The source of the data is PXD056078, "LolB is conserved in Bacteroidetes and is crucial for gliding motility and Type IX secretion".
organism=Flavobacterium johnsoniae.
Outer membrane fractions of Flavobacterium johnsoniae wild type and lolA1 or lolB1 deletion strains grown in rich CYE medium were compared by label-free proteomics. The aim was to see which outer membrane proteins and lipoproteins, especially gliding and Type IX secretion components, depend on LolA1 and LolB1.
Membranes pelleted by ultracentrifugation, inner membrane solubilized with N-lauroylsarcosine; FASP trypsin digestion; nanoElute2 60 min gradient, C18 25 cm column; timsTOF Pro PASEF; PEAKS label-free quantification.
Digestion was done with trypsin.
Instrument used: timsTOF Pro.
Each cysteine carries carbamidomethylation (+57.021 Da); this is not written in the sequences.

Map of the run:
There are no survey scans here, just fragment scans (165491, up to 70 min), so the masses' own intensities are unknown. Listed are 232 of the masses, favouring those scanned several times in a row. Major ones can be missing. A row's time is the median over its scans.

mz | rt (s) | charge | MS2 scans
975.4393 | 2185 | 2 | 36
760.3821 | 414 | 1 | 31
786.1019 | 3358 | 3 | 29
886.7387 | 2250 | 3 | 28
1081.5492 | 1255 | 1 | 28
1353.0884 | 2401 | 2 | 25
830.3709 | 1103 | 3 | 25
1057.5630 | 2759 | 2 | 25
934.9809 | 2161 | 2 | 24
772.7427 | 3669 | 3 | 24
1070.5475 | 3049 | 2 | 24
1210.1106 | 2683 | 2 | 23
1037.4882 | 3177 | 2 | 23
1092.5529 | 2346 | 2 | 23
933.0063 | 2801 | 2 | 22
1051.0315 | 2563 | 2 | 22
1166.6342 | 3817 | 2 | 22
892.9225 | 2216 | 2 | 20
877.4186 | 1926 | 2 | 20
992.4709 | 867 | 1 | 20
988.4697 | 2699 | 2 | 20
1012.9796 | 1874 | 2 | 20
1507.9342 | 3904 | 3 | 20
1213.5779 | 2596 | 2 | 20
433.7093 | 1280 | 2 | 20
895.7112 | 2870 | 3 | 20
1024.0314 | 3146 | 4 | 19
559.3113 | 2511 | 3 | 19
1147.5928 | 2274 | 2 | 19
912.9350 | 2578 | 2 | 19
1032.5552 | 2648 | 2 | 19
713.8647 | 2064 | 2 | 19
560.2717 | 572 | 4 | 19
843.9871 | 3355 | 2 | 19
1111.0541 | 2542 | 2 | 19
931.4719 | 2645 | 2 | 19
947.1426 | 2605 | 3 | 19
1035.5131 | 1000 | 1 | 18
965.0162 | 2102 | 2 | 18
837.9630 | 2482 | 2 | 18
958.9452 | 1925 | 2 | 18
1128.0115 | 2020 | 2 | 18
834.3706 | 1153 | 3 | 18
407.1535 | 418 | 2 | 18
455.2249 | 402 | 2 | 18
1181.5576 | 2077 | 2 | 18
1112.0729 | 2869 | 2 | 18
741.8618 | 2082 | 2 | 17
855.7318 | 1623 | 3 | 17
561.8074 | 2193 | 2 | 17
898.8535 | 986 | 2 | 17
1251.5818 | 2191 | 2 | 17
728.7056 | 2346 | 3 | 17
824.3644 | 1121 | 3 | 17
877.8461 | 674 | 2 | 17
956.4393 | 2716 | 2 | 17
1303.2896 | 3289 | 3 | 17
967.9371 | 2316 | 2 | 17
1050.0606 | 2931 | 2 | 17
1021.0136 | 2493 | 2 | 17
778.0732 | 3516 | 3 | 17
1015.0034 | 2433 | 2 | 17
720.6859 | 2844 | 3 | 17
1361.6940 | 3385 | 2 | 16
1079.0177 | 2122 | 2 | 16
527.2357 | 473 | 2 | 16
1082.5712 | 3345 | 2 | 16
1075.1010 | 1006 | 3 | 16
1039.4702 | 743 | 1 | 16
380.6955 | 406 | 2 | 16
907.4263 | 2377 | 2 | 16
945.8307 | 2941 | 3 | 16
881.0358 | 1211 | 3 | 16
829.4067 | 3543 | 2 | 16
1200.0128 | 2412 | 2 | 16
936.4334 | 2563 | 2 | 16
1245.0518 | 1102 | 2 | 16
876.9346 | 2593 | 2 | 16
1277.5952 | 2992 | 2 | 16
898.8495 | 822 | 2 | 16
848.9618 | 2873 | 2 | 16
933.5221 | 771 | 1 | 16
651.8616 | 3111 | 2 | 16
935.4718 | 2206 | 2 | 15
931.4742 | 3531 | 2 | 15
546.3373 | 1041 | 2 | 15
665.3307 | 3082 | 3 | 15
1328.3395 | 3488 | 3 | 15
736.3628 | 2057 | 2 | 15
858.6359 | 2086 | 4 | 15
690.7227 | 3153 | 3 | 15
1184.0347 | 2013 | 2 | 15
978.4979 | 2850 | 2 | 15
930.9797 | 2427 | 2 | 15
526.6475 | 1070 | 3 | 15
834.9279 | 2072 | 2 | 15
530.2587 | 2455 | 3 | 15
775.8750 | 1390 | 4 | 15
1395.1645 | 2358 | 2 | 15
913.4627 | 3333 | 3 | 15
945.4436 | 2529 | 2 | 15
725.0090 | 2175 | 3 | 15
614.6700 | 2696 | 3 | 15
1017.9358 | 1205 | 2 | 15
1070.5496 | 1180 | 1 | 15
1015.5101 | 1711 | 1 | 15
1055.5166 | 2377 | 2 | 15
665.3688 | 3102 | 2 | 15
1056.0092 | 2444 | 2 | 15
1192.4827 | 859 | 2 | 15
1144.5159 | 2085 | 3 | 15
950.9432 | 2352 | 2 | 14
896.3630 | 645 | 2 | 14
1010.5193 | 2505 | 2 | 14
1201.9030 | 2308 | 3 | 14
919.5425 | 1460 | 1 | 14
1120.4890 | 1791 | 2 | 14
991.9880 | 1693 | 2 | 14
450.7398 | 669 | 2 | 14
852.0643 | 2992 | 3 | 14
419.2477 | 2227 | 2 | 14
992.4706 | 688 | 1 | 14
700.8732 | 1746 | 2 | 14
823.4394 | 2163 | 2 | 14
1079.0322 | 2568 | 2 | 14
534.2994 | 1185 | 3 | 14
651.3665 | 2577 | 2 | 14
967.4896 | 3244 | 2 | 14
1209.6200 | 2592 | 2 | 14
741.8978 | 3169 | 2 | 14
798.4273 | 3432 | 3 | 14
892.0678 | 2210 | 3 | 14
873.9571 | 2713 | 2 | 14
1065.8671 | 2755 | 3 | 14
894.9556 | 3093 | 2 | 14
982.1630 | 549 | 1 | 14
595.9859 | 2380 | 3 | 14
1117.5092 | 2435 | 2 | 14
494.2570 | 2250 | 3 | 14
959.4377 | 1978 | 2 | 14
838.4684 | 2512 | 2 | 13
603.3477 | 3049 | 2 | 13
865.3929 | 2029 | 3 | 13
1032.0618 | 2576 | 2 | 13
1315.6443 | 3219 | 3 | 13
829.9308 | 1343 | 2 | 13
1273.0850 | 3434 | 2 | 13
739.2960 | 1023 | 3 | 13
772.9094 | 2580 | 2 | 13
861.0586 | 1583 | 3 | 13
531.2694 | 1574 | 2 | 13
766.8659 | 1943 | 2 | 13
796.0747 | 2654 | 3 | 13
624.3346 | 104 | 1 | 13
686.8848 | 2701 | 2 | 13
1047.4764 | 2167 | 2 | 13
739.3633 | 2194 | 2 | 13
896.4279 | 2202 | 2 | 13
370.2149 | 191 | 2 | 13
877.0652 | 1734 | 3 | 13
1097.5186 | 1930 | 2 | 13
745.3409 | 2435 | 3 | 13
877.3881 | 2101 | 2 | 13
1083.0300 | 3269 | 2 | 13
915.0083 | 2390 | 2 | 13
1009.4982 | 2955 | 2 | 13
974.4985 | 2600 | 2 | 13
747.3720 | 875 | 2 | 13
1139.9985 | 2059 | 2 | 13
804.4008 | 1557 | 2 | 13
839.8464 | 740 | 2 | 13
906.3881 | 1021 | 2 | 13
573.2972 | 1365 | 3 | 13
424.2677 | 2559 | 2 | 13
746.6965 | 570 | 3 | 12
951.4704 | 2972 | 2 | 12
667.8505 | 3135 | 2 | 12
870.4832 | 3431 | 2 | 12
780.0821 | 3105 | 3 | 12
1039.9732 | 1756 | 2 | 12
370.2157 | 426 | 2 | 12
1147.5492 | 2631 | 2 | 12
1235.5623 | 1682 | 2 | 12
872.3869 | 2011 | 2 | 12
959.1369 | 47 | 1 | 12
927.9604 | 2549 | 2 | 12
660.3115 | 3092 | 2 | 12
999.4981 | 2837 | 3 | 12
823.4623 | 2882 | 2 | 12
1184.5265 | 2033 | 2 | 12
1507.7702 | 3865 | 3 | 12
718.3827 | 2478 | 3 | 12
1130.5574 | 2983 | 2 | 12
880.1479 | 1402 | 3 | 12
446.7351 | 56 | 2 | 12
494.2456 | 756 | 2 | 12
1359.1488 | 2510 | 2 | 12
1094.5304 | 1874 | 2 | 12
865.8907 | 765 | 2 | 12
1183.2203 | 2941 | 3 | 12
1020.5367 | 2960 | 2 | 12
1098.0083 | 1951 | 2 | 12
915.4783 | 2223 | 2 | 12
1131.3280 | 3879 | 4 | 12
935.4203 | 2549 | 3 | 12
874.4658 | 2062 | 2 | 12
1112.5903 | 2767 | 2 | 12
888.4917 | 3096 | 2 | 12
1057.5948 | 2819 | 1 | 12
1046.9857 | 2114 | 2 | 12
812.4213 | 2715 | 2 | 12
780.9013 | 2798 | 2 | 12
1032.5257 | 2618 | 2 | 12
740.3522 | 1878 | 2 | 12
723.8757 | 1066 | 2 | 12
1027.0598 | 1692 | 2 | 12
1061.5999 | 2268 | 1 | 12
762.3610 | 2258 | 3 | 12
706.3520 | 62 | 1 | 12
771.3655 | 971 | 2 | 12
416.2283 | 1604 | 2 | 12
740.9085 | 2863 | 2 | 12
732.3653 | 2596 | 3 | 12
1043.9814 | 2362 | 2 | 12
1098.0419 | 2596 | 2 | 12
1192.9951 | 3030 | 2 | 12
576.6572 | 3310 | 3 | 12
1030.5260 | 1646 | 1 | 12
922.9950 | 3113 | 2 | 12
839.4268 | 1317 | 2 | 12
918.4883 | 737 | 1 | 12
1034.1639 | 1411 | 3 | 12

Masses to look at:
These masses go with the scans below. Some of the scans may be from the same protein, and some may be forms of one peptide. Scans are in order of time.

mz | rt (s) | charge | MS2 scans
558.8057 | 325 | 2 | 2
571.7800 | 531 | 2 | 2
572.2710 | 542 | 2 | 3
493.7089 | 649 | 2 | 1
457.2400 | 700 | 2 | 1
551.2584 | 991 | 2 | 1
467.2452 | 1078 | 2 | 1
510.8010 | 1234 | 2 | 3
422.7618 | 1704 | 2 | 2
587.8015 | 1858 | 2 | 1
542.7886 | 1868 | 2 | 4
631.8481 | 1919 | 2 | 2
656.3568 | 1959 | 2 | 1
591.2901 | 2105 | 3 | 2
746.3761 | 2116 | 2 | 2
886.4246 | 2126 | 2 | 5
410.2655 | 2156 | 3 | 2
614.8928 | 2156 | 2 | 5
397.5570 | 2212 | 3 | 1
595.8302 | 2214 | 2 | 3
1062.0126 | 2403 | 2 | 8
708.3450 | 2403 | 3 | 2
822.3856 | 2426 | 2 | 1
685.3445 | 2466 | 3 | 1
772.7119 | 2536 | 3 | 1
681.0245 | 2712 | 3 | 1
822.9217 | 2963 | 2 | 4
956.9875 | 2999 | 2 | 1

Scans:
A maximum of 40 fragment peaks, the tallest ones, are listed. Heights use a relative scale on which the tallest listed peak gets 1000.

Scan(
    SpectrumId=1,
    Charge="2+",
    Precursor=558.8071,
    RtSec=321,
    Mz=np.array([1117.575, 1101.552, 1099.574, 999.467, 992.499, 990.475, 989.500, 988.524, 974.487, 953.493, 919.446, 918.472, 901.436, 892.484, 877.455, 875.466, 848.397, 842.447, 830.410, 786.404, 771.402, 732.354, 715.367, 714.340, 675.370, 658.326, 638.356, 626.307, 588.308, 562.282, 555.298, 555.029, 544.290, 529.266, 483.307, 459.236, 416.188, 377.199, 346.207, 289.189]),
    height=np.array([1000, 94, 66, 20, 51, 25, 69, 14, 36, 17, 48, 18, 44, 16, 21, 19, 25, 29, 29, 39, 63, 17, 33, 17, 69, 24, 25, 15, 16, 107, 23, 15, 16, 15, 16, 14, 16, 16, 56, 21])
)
Candidates:
  KANQLTDAQK (confident)
From: Glutamine synthetase, catalytic region (Fjoh_2345, A5FHE2)
Assigned peaks:
562.28	y5
675.37	y6
771.40	b7
346.21	y3
786.40	y7-NH3
842.45	b8
638.36	b6-H2O
377.20	b7-H2O^2
988.52	y9
459.24	y8^2

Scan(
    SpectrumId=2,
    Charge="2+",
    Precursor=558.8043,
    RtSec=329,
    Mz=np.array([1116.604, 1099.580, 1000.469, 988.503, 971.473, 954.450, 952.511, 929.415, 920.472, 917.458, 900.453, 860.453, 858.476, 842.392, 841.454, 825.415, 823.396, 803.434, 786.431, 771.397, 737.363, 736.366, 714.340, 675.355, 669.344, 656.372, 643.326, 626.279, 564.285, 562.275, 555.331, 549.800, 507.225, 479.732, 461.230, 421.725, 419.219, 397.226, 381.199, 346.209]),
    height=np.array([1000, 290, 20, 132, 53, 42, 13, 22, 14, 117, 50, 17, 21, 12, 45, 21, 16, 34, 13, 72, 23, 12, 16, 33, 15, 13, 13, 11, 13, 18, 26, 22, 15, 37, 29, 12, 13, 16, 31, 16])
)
The same precursor as scan 1 and at about the same time. The peaks in common include scan 1's b7, y3, y5, y6 and y9.
Candidates:
  KANQLTDAQK (confident)
From: Glutamine synthetase, catalytic region (Fjoh_2345, A5FHE2)
Assigned peaks:
1116.60	p
988.50	y9
917.46	y8
771.40	b7
971.47	y9-NH3
900.45	y8-NH3
803.43	y7
675.36	y6
461.23	y4
555.33	b5
549.80	p-H2O^2
825.42	b8-NH3
562.28	y5
346.21	y3
656.37	b6
421.73	b8^2

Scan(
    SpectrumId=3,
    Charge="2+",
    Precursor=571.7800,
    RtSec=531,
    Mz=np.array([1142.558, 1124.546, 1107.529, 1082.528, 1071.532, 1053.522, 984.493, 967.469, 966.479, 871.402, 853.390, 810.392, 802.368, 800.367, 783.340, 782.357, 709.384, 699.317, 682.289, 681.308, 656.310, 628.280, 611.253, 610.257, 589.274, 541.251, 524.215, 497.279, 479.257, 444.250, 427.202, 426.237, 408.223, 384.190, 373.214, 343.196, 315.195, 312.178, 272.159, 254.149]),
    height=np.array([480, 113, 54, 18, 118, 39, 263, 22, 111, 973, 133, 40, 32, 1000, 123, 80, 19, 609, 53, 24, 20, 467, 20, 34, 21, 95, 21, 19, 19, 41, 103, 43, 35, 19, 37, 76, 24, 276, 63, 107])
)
Candidates:
  ASIATASNDHR (confident)
From: Glutamine synthetase, catalytic region (Fjoh_2345, A5FHE2)
Assigned peaks:
800.37	y7
871.40	y8
699.32	y6
1142.56	p
628.28	y5
312.18	y2
984.49	y9
853.39	y8-H2O
783.34	y7-NH3
1071.53	y10
966.48	y9-H2O
254.15	b3-H2O
427.20	y3
541.25	y4
782.36	y7-H2O
343.20	b4
272.16	b3
682.29	y6-NH3
426.24	b5-H2O
444.25	b5
1053.52	y10-H2O
610.26	y5-H2O
681.31	y6-H2O
967.47	y9-NH3
524.22	y4-NH3
611.25	y5-NH3
497.28	b6-H2O

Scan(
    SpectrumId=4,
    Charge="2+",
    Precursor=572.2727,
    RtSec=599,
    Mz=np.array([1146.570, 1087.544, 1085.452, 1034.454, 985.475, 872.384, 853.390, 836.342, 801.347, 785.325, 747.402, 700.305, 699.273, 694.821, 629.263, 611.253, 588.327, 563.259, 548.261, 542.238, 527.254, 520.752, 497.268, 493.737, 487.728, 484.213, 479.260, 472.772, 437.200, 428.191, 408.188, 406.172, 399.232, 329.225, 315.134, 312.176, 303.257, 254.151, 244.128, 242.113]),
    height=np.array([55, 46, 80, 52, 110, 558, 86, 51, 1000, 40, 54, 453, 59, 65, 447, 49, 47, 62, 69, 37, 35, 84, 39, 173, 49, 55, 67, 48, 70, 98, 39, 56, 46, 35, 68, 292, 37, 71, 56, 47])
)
Compared with scan 3, the neutral mass is about 0.99 Da heavier. Shared peaks include scan 3's y2. Moved by the same mass: that scan's y4 to 542.24, y5 to 629.26, y6 to 700.31, y7 to 801.35, y8 to 872.38.
Candidates:
  ASIATASN[Deamidated]DHR (likely)
From: Glutamine synthetase, catalytic region (Fjoh_2345, A5FHE2), if the peptide is right
Assigned peaks:
801.35	y7
872.38	y8
700.31	y6
629.26	y5
312.18	y2
985.48	y9
428.19	y8-NH3^2
254.15	b3-H2O
315.13	y5^2
563.26	p-H2O^2
244.13	internal ATA
611.25	y5-H2O
497.27	b6-H2O
542.24	y4

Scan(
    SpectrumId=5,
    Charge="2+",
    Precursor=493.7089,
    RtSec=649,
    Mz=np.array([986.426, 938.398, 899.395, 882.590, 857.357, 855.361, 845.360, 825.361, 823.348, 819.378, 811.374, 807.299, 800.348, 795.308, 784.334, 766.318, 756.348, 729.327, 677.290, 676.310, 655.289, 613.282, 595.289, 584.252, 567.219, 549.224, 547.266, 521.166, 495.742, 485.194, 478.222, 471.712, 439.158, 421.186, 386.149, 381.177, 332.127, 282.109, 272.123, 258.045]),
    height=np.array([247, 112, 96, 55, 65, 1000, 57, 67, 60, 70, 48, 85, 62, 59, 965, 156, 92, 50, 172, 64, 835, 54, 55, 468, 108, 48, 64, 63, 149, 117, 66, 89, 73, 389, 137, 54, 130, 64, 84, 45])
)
Candidates:
  MAEAYCNK (confident)
From: Glutamine synthetase, catalytic region (Fjoh_2345, A5FHE2)
Assigned peaks:
855.36	y7
784.33	y6
655.29	y5
584.25	y4
421.19	y3
766.32	y6-H2O
332.13	b3
485.19	p-NH3^2
567.22	y4-NH3
272.12	internal AEA

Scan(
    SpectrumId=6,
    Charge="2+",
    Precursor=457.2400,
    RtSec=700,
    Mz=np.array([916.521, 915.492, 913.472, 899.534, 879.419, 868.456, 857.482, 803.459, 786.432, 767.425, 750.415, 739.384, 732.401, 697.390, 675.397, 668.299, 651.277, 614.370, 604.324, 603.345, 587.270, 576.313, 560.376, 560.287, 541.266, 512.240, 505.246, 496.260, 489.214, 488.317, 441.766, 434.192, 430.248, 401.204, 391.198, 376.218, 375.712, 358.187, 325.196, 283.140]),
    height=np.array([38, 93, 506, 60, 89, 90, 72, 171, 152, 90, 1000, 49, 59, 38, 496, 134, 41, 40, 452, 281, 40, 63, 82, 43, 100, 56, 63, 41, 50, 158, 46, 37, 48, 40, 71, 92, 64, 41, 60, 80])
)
Candidates:
  YFDKNVK (confident)
From: Glutamine synthetase, catalytic region (Fjoh_2345, A5FHE2)
Assigned peaks:
750.42	y6
913.47	p
603.35	y5
488.32	y4
668.30	b5
283.14	a2
391.20	internal FDK
375.71	y6^2
732.40	y6-H2O
651.28	b5-NH3

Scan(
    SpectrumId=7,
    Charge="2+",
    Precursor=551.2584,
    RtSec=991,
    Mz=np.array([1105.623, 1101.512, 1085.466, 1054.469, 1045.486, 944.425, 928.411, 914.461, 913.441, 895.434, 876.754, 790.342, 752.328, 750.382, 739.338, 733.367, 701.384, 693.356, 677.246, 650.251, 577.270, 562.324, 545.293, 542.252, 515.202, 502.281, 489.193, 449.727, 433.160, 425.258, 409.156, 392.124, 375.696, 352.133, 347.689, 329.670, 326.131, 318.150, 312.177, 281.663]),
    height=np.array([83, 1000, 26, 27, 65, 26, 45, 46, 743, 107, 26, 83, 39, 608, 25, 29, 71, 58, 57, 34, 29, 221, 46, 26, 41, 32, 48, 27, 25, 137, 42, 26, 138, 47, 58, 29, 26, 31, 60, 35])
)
Candidates:
  GMYGMHIHR (confident)
From: Phosphoribosylglycinamide formyltransferase (purN, A0A1M5HCP1)
Assigned peaks:
1101.51	p
913.44	y7
750.38	y6
562.32	y4
375.70	y6^2
425.26	y3
790.34	b7
312.18	y2
693.36	y5
677.25	b6
489.19	internal YGMH
352.13	b3
545.29	y4-NH3
409.16	b4
281.66	y4^2
733.37	y6-NH3
542.25	p-H2O^2

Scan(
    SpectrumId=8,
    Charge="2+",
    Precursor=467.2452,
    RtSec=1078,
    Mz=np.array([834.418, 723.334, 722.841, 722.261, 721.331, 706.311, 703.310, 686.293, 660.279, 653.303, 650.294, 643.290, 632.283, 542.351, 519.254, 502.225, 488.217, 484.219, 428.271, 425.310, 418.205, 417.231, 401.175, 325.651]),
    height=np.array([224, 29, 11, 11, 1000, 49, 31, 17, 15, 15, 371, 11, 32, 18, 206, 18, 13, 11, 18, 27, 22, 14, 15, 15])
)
Candidates:
  VLAMTNER (confident)
From: Glutamine synthetase, catalytic region (Fjoh_2345, A5FHE2)
Assigned peaks:
721.33	y6
650.29	y5
834.42	y7
519.25	y4
632.28	y5-H2O
418.21	y3
502.23	y4-NH3
401.18	y3-NH3
325.65	y5^2

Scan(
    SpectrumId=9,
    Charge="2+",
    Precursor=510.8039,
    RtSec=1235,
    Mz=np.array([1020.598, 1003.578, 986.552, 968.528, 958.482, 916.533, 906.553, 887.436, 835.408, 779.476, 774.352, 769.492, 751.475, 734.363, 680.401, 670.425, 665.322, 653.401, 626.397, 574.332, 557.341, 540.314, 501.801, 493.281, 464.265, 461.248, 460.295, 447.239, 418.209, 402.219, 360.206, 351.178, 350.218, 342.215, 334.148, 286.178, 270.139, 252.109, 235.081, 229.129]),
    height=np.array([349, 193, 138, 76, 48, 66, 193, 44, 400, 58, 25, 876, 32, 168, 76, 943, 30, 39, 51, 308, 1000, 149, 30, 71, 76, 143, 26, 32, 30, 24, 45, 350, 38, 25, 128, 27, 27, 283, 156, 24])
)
Candidates:
  NHVIPTAIR (confident)
From: Glutamine synthetase, catalytic region (Fjoh_2345, A5FHE2)
Assigned peaks:
557.34	y5
670.43	y6
769.49	y7
351.18	b3
1020.60	p
252.11	b2
906.55	y8
235.08	b2-NH3
540.31	y5-NH3
334.15	b3-NH3
464.27	b4
653.40	y6-NH3
350.22	internal HVI
447.24	b4-NH3
501.80	p-H2O^2
342.22	y3-NH3
Probably co-isolated: AITCLTNAR, charge 2, m/z 510.27; its peaks: b3 286.18, y4 461.25, y5 574.33, y6 734.36, y7 835.41

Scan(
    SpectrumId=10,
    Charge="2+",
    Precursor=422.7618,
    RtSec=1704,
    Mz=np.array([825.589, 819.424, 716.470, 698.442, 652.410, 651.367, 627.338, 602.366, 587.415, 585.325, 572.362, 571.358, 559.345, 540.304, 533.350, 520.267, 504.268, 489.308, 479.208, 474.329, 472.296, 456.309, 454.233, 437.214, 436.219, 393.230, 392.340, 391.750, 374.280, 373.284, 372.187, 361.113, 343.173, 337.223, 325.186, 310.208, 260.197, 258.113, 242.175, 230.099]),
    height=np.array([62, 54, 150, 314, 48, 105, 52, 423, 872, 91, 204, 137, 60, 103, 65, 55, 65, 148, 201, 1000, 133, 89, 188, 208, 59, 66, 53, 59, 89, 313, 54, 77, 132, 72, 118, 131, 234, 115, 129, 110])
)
Candidates:
  EQITLIK (probable)
From: Glutamine synthetase, catalytic region (Fjoh_2345, A5FHE2)
Assigned peaks:
474.33	y4
587.42	y5
698.44	y6-NH3
373.28	y3
260.20	y2
454.23	b4-H2O
258.11	b2
585.33	b5

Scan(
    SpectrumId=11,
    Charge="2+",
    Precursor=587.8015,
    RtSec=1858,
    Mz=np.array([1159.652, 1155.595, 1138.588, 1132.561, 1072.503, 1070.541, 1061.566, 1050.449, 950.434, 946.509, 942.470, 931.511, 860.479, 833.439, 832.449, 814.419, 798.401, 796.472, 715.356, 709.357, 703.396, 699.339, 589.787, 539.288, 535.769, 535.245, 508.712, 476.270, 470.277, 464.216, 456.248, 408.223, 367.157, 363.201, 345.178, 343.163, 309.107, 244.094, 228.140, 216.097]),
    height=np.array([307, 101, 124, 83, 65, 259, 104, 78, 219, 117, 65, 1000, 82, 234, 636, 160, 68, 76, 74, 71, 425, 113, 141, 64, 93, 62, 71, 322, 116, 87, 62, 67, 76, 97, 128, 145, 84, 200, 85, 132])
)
Candidates:
  NEVENLIESK (probable)
From: Glutamine synthetase, catalytic region (Fjoh_2345, A5FHE2)
Assigned peaks:
931.51	y8
832.45	y7
703.40	y6
476.27	y4
244.09	b2
814.42	y7-H2O
343.16	b3
216.10	a2
345.18	y3-H2O
699.34	b6
456.25	internal VENL

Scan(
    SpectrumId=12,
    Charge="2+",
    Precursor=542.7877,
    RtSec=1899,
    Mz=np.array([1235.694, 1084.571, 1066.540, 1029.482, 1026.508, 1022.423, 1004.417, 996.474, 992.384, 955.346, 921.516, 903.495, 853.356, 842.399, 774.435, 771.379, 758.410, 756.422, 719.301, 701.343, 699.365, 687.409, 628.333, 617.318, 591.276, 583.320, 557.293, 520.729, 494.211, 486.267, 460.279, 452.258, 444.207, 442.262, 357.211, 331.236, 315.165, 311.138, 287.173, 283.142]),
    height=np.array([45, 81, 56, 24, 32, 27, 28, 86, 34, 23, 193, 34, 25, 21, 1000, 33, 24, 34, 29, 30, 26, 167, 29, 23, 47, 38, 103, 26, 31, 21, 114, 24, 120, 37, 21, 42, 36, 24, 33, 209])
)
Candidates:
  YFSNIEIAK (confident)
From: Phosphoribosylglycinamide formyltransferase (purN, A0A1M5HCP1)
Assigned peaks:
774.44	y7
283.14	a2
921.52	y8
687.41	y6
460.28	y4
1084.57	p
331.24	y3
442.26	y4-H2O
756.42	y7-H2O
903.50	y8-H2O
494.21	b4-H2O
452.26	y8-H2O^2
311.14	b2

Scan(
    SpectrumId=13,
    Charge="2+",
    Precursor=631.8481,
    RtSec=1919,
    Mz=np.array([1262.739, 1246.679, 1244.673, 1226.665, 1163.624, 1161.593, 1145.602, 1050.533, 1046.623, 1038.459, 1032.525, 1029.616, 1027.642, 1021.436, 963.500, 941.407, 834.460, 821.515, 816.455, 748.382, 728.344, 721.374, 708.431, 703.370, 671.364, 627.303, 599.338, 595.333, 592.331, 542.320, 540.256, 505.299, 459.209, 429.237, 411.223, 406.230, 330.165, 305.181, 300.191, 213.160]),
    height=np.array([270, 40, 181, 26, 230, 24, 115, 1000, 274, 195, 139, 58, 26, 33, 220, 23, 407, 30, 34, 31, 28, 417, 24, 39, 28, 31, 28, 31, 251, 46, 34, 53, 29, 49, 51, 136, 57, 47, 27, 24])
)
Candidates:
  VLSELESVTTGK (confident)
From: Glutamine synthetase, catalytic region (Fjoh_2345, A5FHE2)
Assigned peaks:
1050.53	y10
721.37	y7
834.46	y8
592.33	y6
1163.62	y11
963.50	y9
1032.53	y10-H2O
406.23	y4
1145.60	y11-H2O
330.17	internal LSE
505.30	y5
411.22	b4-H2O
429.24	b4
305.18	y3
542.32	b5
703.37	y7-H2O
816.46	y8-H2O
459.21	internal SELE
671.36	b6
300.19	b3
213.16	b2

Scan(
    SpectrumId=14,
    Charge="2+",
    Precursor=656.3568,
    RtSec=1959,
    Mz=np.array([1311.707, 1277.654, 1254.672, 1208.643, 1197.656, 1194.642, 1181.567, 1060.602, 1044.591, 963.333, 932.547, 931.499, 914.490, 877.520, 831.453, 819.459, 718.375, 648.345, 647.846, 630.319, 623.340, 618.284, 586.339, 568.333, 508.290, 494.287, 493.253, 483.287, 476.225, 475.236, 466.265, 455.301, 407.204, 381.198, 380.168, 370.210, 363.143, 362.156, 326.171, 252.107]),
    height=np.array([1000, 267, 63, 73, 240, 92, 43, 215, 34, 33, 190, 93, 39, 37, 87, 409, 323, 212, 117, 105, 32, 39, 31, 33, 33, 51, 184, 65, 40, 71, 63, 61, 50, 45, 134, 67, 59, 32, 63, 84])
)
Candidates:
  NHQIPVEIFSK (confident)
From: Phosphoribosylglycinamide formyltransferase (purN, A0A1M5HCP1)
Assigned peaks:
1311.71	p
819.46	y7
1197.66	y10
1060.60	y9
932.55	y8
493.25	b4
380.17	b3
647.85	p-NH3^2
931.50	b8
252.11	b2
475.24	b4-H2O
326.17	internal PVE
363.14	b3-NH3
476.23	b4-NH3
362.16	b3-H2O
623.34	y5

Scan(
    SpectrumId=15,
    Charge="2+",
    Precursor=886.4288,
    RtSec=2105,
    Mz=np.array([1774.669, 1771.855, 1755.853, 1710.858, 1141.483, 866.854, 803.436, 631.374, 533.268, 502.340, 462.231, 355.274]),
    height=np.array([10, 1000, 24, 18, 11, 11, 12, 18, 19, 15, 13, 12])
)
Candidates:
  KILFEGDGYSEAWEK (probable)
From: Glutamine synthetase, catalytic region (Fjoh_2345, A5FHE2)
Assigned peaks:
1771.86	p
533.27	y4
631.37	b5
502.34	b4
462.23	y3
803.44	b7
355.27	b3
1141.48	y10

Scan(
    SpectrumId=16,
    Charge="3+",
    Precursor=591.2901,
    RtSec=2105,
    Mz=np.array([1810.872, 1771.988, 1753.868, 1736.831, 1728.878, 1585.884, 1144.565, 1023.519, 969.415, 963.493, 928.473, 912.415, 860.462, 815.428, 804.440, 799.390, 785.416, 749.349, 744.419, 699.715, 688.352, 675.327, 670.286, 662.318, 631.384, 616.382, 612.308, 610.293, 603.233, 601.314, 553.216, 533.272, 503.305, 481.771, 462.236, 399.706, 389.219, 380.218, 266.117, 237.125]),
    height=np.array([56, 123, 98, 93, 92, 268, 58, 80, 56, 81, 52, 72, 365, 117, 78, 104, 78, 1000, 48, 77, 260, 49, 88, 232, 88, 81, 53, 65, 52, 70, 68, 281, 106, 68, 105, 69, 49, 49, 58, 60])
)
The same neutral mass as scan 15, at another charge and at about the same time. The peaks in common include scan 15's b5, y3 and y4.
Candidates:
  KILFEGDGYSEAWEK (confident)
From: Glutamine synthetase, catalytic region (Fjoh_2345, A5FHE2)
Assigned peaks:
749.35	y6
860.46	b8
533.27	y4
662.32	y5
462.24	y3
631.38	b5
1023.52	b9
785.42	b7-H2O
912.42	y7

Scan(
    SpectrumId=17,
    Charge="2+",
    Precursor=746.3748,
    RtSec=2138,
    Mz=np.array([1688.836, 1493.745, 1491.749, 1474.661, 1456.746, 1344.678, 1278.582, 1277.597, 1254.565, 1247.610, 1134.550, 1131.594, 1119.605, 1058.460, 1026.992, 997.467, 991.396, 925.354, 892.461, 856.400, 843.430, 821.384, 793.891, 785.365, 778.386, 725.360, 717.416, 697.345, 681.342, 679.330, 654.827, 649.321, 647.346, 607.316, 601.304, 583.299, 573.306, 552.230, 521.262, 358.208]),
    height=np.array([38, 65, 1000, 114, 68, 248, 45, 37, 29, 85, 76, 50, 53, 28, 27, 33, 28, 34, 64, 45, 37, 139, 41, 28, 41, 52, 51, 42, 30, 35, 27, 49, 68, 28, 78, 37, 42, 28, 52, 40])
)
Candidates:
  FPENIIEQYPNK (confident)
From: Phosphoribosylglycinamide formyltransferase (purN, A0A1M5HCP1)
Assigned peaks:
1491.75	p
1344.68	y11
1247.61	y10
601.30	b5
1134.55	b9
521.26	y4
649.32	y5
573.31	a5
697.35	b6-NH3
778.39	y6
358.21	y3
843.43	b7
583.30	b5-H2O

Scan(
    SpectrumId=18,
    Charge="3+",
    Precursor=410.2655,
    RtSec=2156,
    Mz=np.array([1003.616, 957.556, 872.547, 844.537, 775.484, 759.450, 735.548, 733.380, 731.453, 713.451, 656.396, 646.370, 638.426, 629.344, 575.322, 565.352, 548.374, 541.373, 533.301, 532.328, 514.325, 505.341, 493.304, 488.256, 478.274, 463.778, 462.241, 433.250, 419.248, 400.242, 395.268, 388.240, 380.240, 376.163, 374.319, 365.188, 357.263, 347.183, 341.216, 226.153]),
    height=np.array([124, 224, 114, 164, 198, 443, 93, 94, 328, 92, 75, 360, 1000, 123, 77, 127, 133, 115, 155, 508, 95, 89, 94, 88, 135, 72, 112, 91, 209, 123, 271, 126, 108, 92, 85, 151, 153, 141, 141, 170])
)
Candidates:
  IINIHPALLPK (confident)
From: Phosphoribosylglycinamide formyltransferase (purN, A0A1M5HCP1)
Assigned peaks:
638.43	y6
759.45	b7
731.45	a7
395.27	internal PALL
775.48	y7
226.15	y2-H2O
844.54	a8
341.22	b3
478.27	internal INIH
388.24	y7^2
541.37	y5
872.55	b8
493.30	b9^2

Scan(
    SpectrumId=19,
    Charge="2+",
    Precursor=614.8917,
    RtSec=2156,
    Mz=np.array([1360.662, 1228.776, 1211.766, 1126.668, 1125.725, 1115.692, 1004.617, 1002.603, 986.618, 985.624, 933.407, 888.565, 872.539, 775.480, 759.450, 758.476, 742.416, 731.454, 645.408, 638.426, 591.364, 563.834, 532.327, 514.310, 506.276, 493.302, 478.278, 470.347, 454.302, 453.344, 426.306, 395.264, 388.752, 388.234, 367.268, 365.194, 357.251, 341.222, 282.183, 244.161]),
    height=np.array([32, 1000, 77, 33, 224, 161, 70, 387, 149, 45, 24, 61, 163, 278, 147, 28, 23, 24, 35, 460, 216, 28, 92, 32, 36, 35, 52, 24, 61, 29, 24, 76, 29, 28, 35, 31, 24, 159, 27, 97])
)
Same neutral mass as scan 18, at another charge and at about the same time. Shared peaks include that scan's b3, b7, b8, y6 and y7.
Candidates:
  IINIHPALLPK (confident)
From: Phosphoribosylglycinamide formyltransferase (purN, A0A1M5HCP1)
Assigned peaks:
1228.78	p
638.43	y6
1002.60	y9
775.48	y7
591.36	b5
872.54	b8
1115.69	y10
341.22	b3
759.45	b7
244.16	y2
395.26	internal PALL
454.30	b4
888.57	y8
478.28	internal INIH
985.62	b9
493.30	y9-NH3^2
365.19	internal NIH
282.18	internal PAL
357.25	y3
731.45	a7
426.31	a4
742.42	b7-NH3

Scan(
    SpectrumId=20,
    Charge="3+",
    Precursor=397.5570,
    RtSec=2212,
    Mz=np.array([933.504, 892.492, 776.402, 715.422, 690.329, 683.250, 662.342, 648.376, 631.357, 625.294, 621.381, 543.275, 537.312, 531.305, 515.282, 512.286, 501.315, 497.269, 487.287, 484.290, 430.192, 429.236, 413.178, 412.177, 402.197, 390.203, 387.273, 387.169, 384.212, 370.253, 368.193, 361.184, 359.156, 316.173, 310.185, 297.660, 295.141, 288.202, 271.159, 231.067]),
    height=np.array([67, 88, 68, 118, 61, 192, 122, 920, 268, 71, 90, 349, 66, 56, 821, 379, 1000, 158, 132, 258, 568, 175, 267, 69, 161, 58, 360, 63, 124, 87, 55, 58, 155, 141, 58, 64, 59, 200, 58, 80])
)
Candidates:
  KDDAIFNVLR (confident)
From: Glutamine synthetase, catalytic region (Fjoh_2345, A5FHE2)
Assigned peaks:
501.32	y4
648.38	y5
515.28	a5
430.19	b4
387.27	y3
543.28	b5
631.36	y5-NH3
484.29	y4-NH3
288.20	y2
402.20	a4
359.16	b3
412.18	b4-H2O
361.18	internal FNV

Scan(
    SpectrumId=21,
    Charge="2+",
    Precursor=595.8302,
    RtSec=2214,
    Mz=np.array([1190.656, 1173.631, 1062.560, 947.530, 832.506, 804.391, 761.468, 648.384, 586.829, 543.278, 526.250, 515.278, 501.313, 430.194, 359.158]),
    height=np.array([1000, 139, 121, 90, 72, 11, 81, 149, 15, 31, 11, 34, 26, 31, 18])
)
Same neutral mass as scan 20, at another charge and at about the same time. Shared peaks include scan 20's b3, b4, b5, y4 and y5.
Candidates:
  KDDAIFNVLR (confident)
From: Glutamine synthetase, catalytic region (Fjoh_2345, A5FHE2)
Assigned peaks:
1190.66	p
648.38	y5
1062.56	y9
947.53	y8
761.47	y6
832.51	y7
543.28	b5
430.19	b4
501.31	y4
359.16	b3
586.83	p-H2O^2
804.39	b7
526.25	b5-NH3

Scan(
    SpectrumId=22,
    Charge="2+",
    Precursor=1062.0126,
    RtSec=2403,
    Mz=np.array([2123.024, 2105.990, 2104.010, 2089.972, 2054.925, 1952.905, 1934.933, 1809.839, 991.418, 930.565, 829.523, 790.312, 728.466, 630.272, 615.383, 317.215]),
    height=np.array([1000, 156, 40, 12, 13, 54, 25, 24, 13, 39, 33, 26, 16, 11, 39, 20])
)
Candidates:
  AVGSNSNCSNAMTTLNAIVAK (probable)
From: Glutamine synthetase, catalytic region (Fjoh_2345, A5FHE2)
Assigned peaks:
2123.02	p
1952.91	y19
930.57	y9
615.38	y6
829.52	y8
790.31	b8
1934.93	y19-H2O
317.22	y3
728.47	y7
630.27	b7

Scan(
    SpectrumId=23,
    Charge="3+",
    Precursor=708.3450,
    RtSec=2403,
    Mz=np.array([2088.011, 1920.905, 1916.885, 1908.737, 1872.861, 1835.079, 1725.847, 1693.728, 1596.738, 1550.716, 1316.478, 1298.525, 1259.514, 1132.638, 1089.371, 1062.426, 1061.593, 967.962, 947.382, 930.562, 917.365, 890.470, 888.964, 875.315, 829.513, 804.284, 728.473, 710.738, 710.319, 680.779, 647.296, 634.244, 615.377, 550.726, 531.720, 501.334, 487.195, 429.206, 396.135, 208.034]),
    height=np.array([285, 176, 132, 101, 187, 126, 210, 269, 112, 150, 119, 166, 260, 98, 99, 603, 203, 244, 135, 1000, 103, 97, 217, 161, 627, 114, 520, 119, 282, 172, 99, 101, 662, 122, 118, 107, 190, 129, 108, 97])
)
The same neutral mass as scan 22, at another charge and at about the same time. Shared peaks include scan 22's y6, y7, y8 and y9.
Candidates:
  AVGSNSNCSNAMTTLNAIVAK (probable)
From: Glutamine synthetase, catalytic region (Fjoh_2345, A5FHE2)
Assigned peaks:
930.56	y9
615.38	y6
829.51	y8
1062.43	b11
728.47	y7
1693.73	b17
967.96	y19-H2O^2
1061.59	y10
429.21	b5
501.33	y5
1132.64	y11

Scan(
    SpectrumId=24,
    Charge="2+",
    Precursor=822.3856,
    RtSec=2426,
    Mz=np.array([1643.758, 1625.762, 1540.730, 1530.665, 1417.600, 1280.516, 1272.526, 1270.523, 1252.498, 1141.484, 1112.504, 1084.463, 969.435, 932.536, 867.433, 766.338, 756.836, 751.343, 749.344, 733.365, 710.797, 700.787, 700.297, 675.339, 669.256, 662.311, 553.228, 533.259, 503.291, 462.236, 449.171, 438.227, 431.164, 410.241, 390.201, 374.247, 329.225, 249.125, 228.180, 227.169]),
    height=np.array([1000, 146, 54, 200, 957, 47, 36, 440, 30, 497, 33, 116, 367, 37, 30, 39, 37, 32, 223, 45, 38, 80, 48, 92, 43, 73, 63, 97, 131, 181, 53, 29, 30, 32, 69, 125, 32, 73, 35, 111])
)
Relative to scan 15, the neutral mass is about 128.09 Da lighter. Recurring here: that scan's y3 and y10. Shifted by that mass: that scan's b4 to 374.25 (b3 here), b5 to 503.29 (b4 here), b7 to 675.34 (b6 here).
Candidates:
  ILFEGDGYSEAWEK (confident)
From: Glutamine synthetase, catalytic region (Fjoh_2345, A5FHE2)
Assigned peaks:
1643.76	p
1417.60	y12
1141.48	y10
1270.52	y11
969.44	y8
749.34	y6
1530.67	y13
462.24	y3
503.29	b4
374.25	b3
1084.46	y9
675.34	b6
700.79	y12-NH3^2
662.31	y5
390.20	internal LFE
449.17	internal FEGD
700.30	y12-H2O^2
756.84	y13-H2O^2
1252.50	y11-H2O

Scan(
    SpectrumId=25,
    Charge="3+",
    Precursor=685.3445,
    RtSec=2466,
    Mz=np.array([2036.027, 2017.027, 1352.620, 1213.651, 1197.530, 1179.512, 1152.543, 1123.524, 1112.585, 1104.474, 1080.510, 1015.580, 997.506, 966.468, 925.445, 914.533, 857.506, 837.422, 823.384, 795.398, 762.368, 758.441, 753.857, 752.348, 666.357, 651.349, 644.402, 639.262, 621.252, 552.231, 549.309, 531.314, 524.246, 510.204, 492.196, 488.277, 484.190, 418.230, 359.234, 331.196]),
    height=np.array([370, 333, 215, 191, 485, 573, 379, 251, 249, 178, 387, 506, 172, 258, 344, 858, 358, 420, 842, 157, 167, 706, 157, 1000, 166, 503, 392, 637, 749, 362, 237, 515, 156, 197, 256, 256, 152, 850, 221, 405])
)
Candidates:
  HNNWSLATDTGVNLLSPSK (confident)
From: Glutamine synthetase, catalytic region (Fjoh_2345, A5FHE2)
Assigned peaks:
752.35	b6
914.53	y9
418.23	y4
823.38	b7
621.25	b5-H2O
758.44	y7
639.26	b5
1179.51	b11-H2O
531.31	y5
1015.58	y10
1197.53	b11
331.20	y3
644.40	y6
552.23	b4
857.51	y8
1112.59	y11-H2O
1213.65	y12-H2O
762.37	b14^2
753.86	b14-NH3^2
Probably co-isolated: AFANEWYEIAR, charge 2, m/z 685.33; its peaks: y5 651.35, y6 837.42, y7 966.47, y8 1080.51

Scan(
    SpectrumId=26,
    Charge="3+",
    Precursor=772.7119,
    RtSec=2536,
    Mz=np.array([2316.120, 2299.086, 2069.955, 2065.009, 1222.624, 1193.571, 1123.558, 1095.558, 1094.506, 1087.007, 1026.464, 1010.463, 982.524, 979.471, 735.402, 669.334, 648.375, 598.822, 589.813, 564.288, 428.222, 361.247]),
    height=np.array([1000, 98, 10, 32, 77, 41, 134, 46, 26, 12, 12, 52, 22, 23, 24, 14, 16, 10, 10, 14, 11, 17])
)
Candidates:
  NHCDKLELLVDDESWTLTK (probable)
From: Glutamine synthetase, catalytic region (Fjoh_2345, A5FHE2)
Assigned peaks:
2316.12	p
1123.56	b9
1222.62	b10
1010.46	b8
1095.56	a9
1193.57	y10
2065.01	y17
1094.51	y9
735.40	y6
979.47	y8
361.25	y3
648.38	y5
669.33	b11^2
1026.46	b17-NH3^2

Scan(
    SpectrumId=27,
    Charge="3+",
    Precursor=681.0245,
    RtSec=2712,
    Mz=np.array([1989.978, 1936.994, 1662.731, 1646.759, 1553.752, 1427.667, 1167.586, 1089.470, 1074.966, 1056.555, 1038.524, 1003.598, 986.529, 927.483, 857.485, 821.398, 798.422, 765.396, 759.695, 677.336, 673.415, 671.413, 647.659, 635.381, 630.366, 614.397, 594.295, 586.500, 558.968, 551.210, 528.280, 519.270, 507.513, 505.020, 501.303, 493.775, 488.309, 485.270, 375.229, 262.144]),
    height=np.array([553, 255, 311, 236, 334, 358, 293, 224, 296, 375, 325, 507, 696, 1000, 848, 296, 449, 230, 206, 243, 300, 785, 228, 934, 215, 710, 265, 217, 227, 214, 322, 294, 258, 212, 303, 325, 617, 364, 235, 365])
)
Candidates:
  KVTATLGWEQEYFLIDK (confident)
From: Glutamine synthetase, catalytic region (Fjoh_2345, A5FHE2)
Assigned peaks:
927.48	y7
635.38	y5
857.49	b8
671.41	b7
614.40	b6
986.53	b9
488.31	y4
262.14	y2
1427.67	y11
1553.75	b13
1038.52	y8-NH3
493.78	b9^2
528.28	y8^2
501.30	b5
821.40	y13^2
519.27	y8-H2O^2
375.23	y3

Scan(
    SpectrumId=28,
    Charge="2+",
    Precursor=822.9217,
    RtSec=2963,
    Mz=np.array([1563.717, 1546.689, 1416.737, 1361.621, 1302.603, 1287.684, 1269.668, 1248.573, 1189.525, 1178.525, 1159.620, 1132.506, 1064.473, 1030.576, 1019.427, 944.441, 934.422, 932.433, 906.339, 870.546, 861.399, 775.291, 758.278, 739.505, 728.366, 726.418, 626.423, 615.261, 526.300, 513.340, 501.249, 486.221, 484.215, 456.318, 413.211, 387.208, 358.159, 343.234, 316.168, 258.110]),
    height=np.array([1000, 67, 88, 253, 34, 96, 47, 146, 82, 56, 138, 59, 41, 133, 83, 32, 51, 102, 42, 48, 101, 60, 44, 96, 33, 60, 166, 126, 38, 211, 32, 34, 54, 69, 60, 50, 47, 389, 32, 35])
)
Candidates:
  DLEQECMLLGIPVK (confident)
From: Glutamine synthetase, catalytic region (Fjoh_2345, A5FHE2)
Assigned peaks:
343.23	y3
513.34	y5
626.42	y6
1159.62	y10
1030.58	y9
615.26	b5
1287.68	y11
739.51	y7
1416.74	y12
1019.43	b8
1189.53	b10
456.32	y4
775.29	b6
1132.51	b9
870.55	y8
1269.67	y11-H2O
358.16	b3
758.28	b6-NH3
906.34	b7
258.11	internal EQ
1302.60	b11
486.22	b4

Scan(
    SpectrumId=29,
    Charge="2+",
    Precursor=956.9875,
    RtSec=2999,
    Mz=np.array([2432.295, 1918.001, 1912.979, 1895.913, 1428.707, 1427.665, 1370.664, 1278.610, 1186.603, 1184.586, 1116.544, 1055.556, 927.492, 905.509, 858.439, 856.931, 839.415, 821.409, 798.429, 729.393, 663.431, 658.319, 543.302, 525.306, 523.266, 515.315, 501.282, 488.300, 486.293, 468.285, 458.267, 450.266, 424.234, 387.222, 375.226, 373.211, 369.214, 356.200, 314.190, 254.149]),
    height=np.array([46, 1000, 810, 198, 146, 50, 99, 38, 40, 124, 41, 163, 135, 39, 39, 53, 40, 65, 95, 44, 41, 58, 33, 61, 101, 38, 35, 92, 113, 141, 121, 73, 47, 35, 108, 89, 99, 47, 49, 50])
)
Relative to scan 27, the neutral mass is about 128.09 Da lighter. The peaks in common include scan 27's y3, y4, y7, y11 and y13^2. Shifted by that mass: that scan's b5 to 373.21 (b4 here), b8 to 729.39 (b7 here), b9 to 858.44 (b8 here).
Candidates:
  VTATLGWEQEYFLIDK (confident)
From: Glutamine synthetase, catalytic region (Fjoh_2345, A5FHE2)
Assigned peaks:
1912.98	p
1055.56	y8
468.29	b5-H2O
927.49	y7
1184.59	y9
486.29	b5
375.23	y3
1370.66	y10
798.43	y6
488.30	y4
373.21	b4
821.41	y13^2
525.31	b6-H2O
856.93	y14^2
254.15	b3-H2O
1427.67	y11
729.39	b7
858.44	b8
1278.61	b11
387.22	internal TATL

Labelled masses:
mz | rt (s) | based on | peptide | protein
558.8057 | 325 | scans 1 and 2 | KANQLTDAQK | Glutamine synthetase, catalytic region (A5FHE2)
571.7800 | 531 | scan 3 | ASIATASNDHR | Glutamine synthetase, catalytic region (A5FHE2)
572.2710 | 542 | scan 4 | ASIATASN[Deamidated]DHR (uncertain) | Glutamine synthetase, catalytic region (A5FHE2), if the peptide is right
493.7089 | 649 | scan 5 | MAEAYCNK | Glutamine synthetase, catalytic region (A5FHE2)
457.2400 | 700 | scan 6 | YFDKNVK | Glutamine synthetase, catalytic region (A5FHE2)
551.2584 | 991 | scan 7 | GMYGMHIHR | purN
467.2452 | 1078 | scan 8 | VLAMTNER | Glutamine synthetase, catalytic region (A5FHE2)
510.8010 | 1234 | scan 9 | NHVIPTAIR | Glutamine synthetase, catalytic region (A5FHE2)
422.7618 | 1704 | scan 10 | EQITLIK | Glutamine synthetase, catalytic region (A5FHE2)
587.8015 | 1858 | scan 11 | NEVENLIESK | Glutamine synthetase, catalytic region (A5FHE2)
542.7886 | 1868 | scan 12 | YFSNIEIAK | purN
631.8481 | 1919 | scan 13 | VLSELESVTTGK | Glutamine synthetase, catalytic region (A5FHE2)
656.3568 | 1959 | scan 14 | NHQIPVEIFSK | purN
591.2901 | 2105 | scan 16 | KILFEGDGYSEAWEK | Glutamine synthetase, catalytic region (A5FHE2)
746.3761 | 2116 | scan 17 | FPENIIEQYPNK | purN
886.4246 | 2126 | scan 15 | KILFEGDGYSEAWEK | Glutamine synthetase, catalytic region (A5FHE2)
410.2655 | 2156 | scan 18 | IINIHPALLPK | purN
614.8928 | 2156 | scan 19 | IINIHPALLPK | purN
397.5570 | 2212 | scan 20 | KDDAIFNVLR | Glutamine synthetase, catalytic region (A5FHE2)
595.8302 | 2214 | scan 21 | KDDAIFNVLR | Glutamine synthetase, catalytic region (A5FHE2)
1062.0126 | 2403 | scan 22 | AVGSNSNCSNAMTTLNAIVAK | Glutamine synthetase, catalytic region (A5FHE2)
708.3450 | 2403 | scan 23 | AVGSNSNCSNAMTTLNAIVAK | Glutamine synthetase, catalytic region (A5FHE2)
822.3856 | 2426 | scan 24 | ILFEGDGYSEAWEK | Glutamine synthetase, catalytic region (A5FHE2)
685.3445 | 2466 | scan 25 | HNNWSLATDTGVNLLSPSK | Glutamine synthetase, catalytic region (A5FHE2)
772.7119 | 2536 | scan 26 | NHCDKLELLVDDESWTLTK | Glutamine synthetase, catalytic region (A5FHE2)
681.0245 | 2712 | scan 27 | KVTATLGWEQEYFLIDK | Glutamine synthetase, catalytic region (A5FHE2)
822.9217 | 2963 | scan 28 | DLEQECMLLGIPVK | Glutamine synthetase, catalytic region (A5FHE2)
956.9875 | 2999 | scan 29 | VTATLGWEQEYFLIDK | Glutamine synthetase, catalytic region (A5FHE2)

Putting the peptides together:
- Scans 1, 2, 3, 5, 6, 8, 9, 10, 11, 13, 15, 16, 20, 21, 22, 23, 24, 25, 26, 27, 28 and 29: 18 peptides of Glutamine synthetase, catalytic region (Fjoh_2345, A5FHE2). These scans cover residues 200-223, 268-281, 342-360, 388-398, 420-431, 475-495, 502-511, 515-524, 532-546, 614-622, 648-654, 667-674, 676-693 and 703-721 of its 729 residues. Scan 4 may belong here too.
- Scans 7, 12, 14, 17, 18 and 19: 5 peptides of Phosphoribosylglycinamide formyltransferase (purN, A0A1M5HCP1). These scans cover residues 21-29, 48-58, 87-109 and 114-122 of its 189 residues.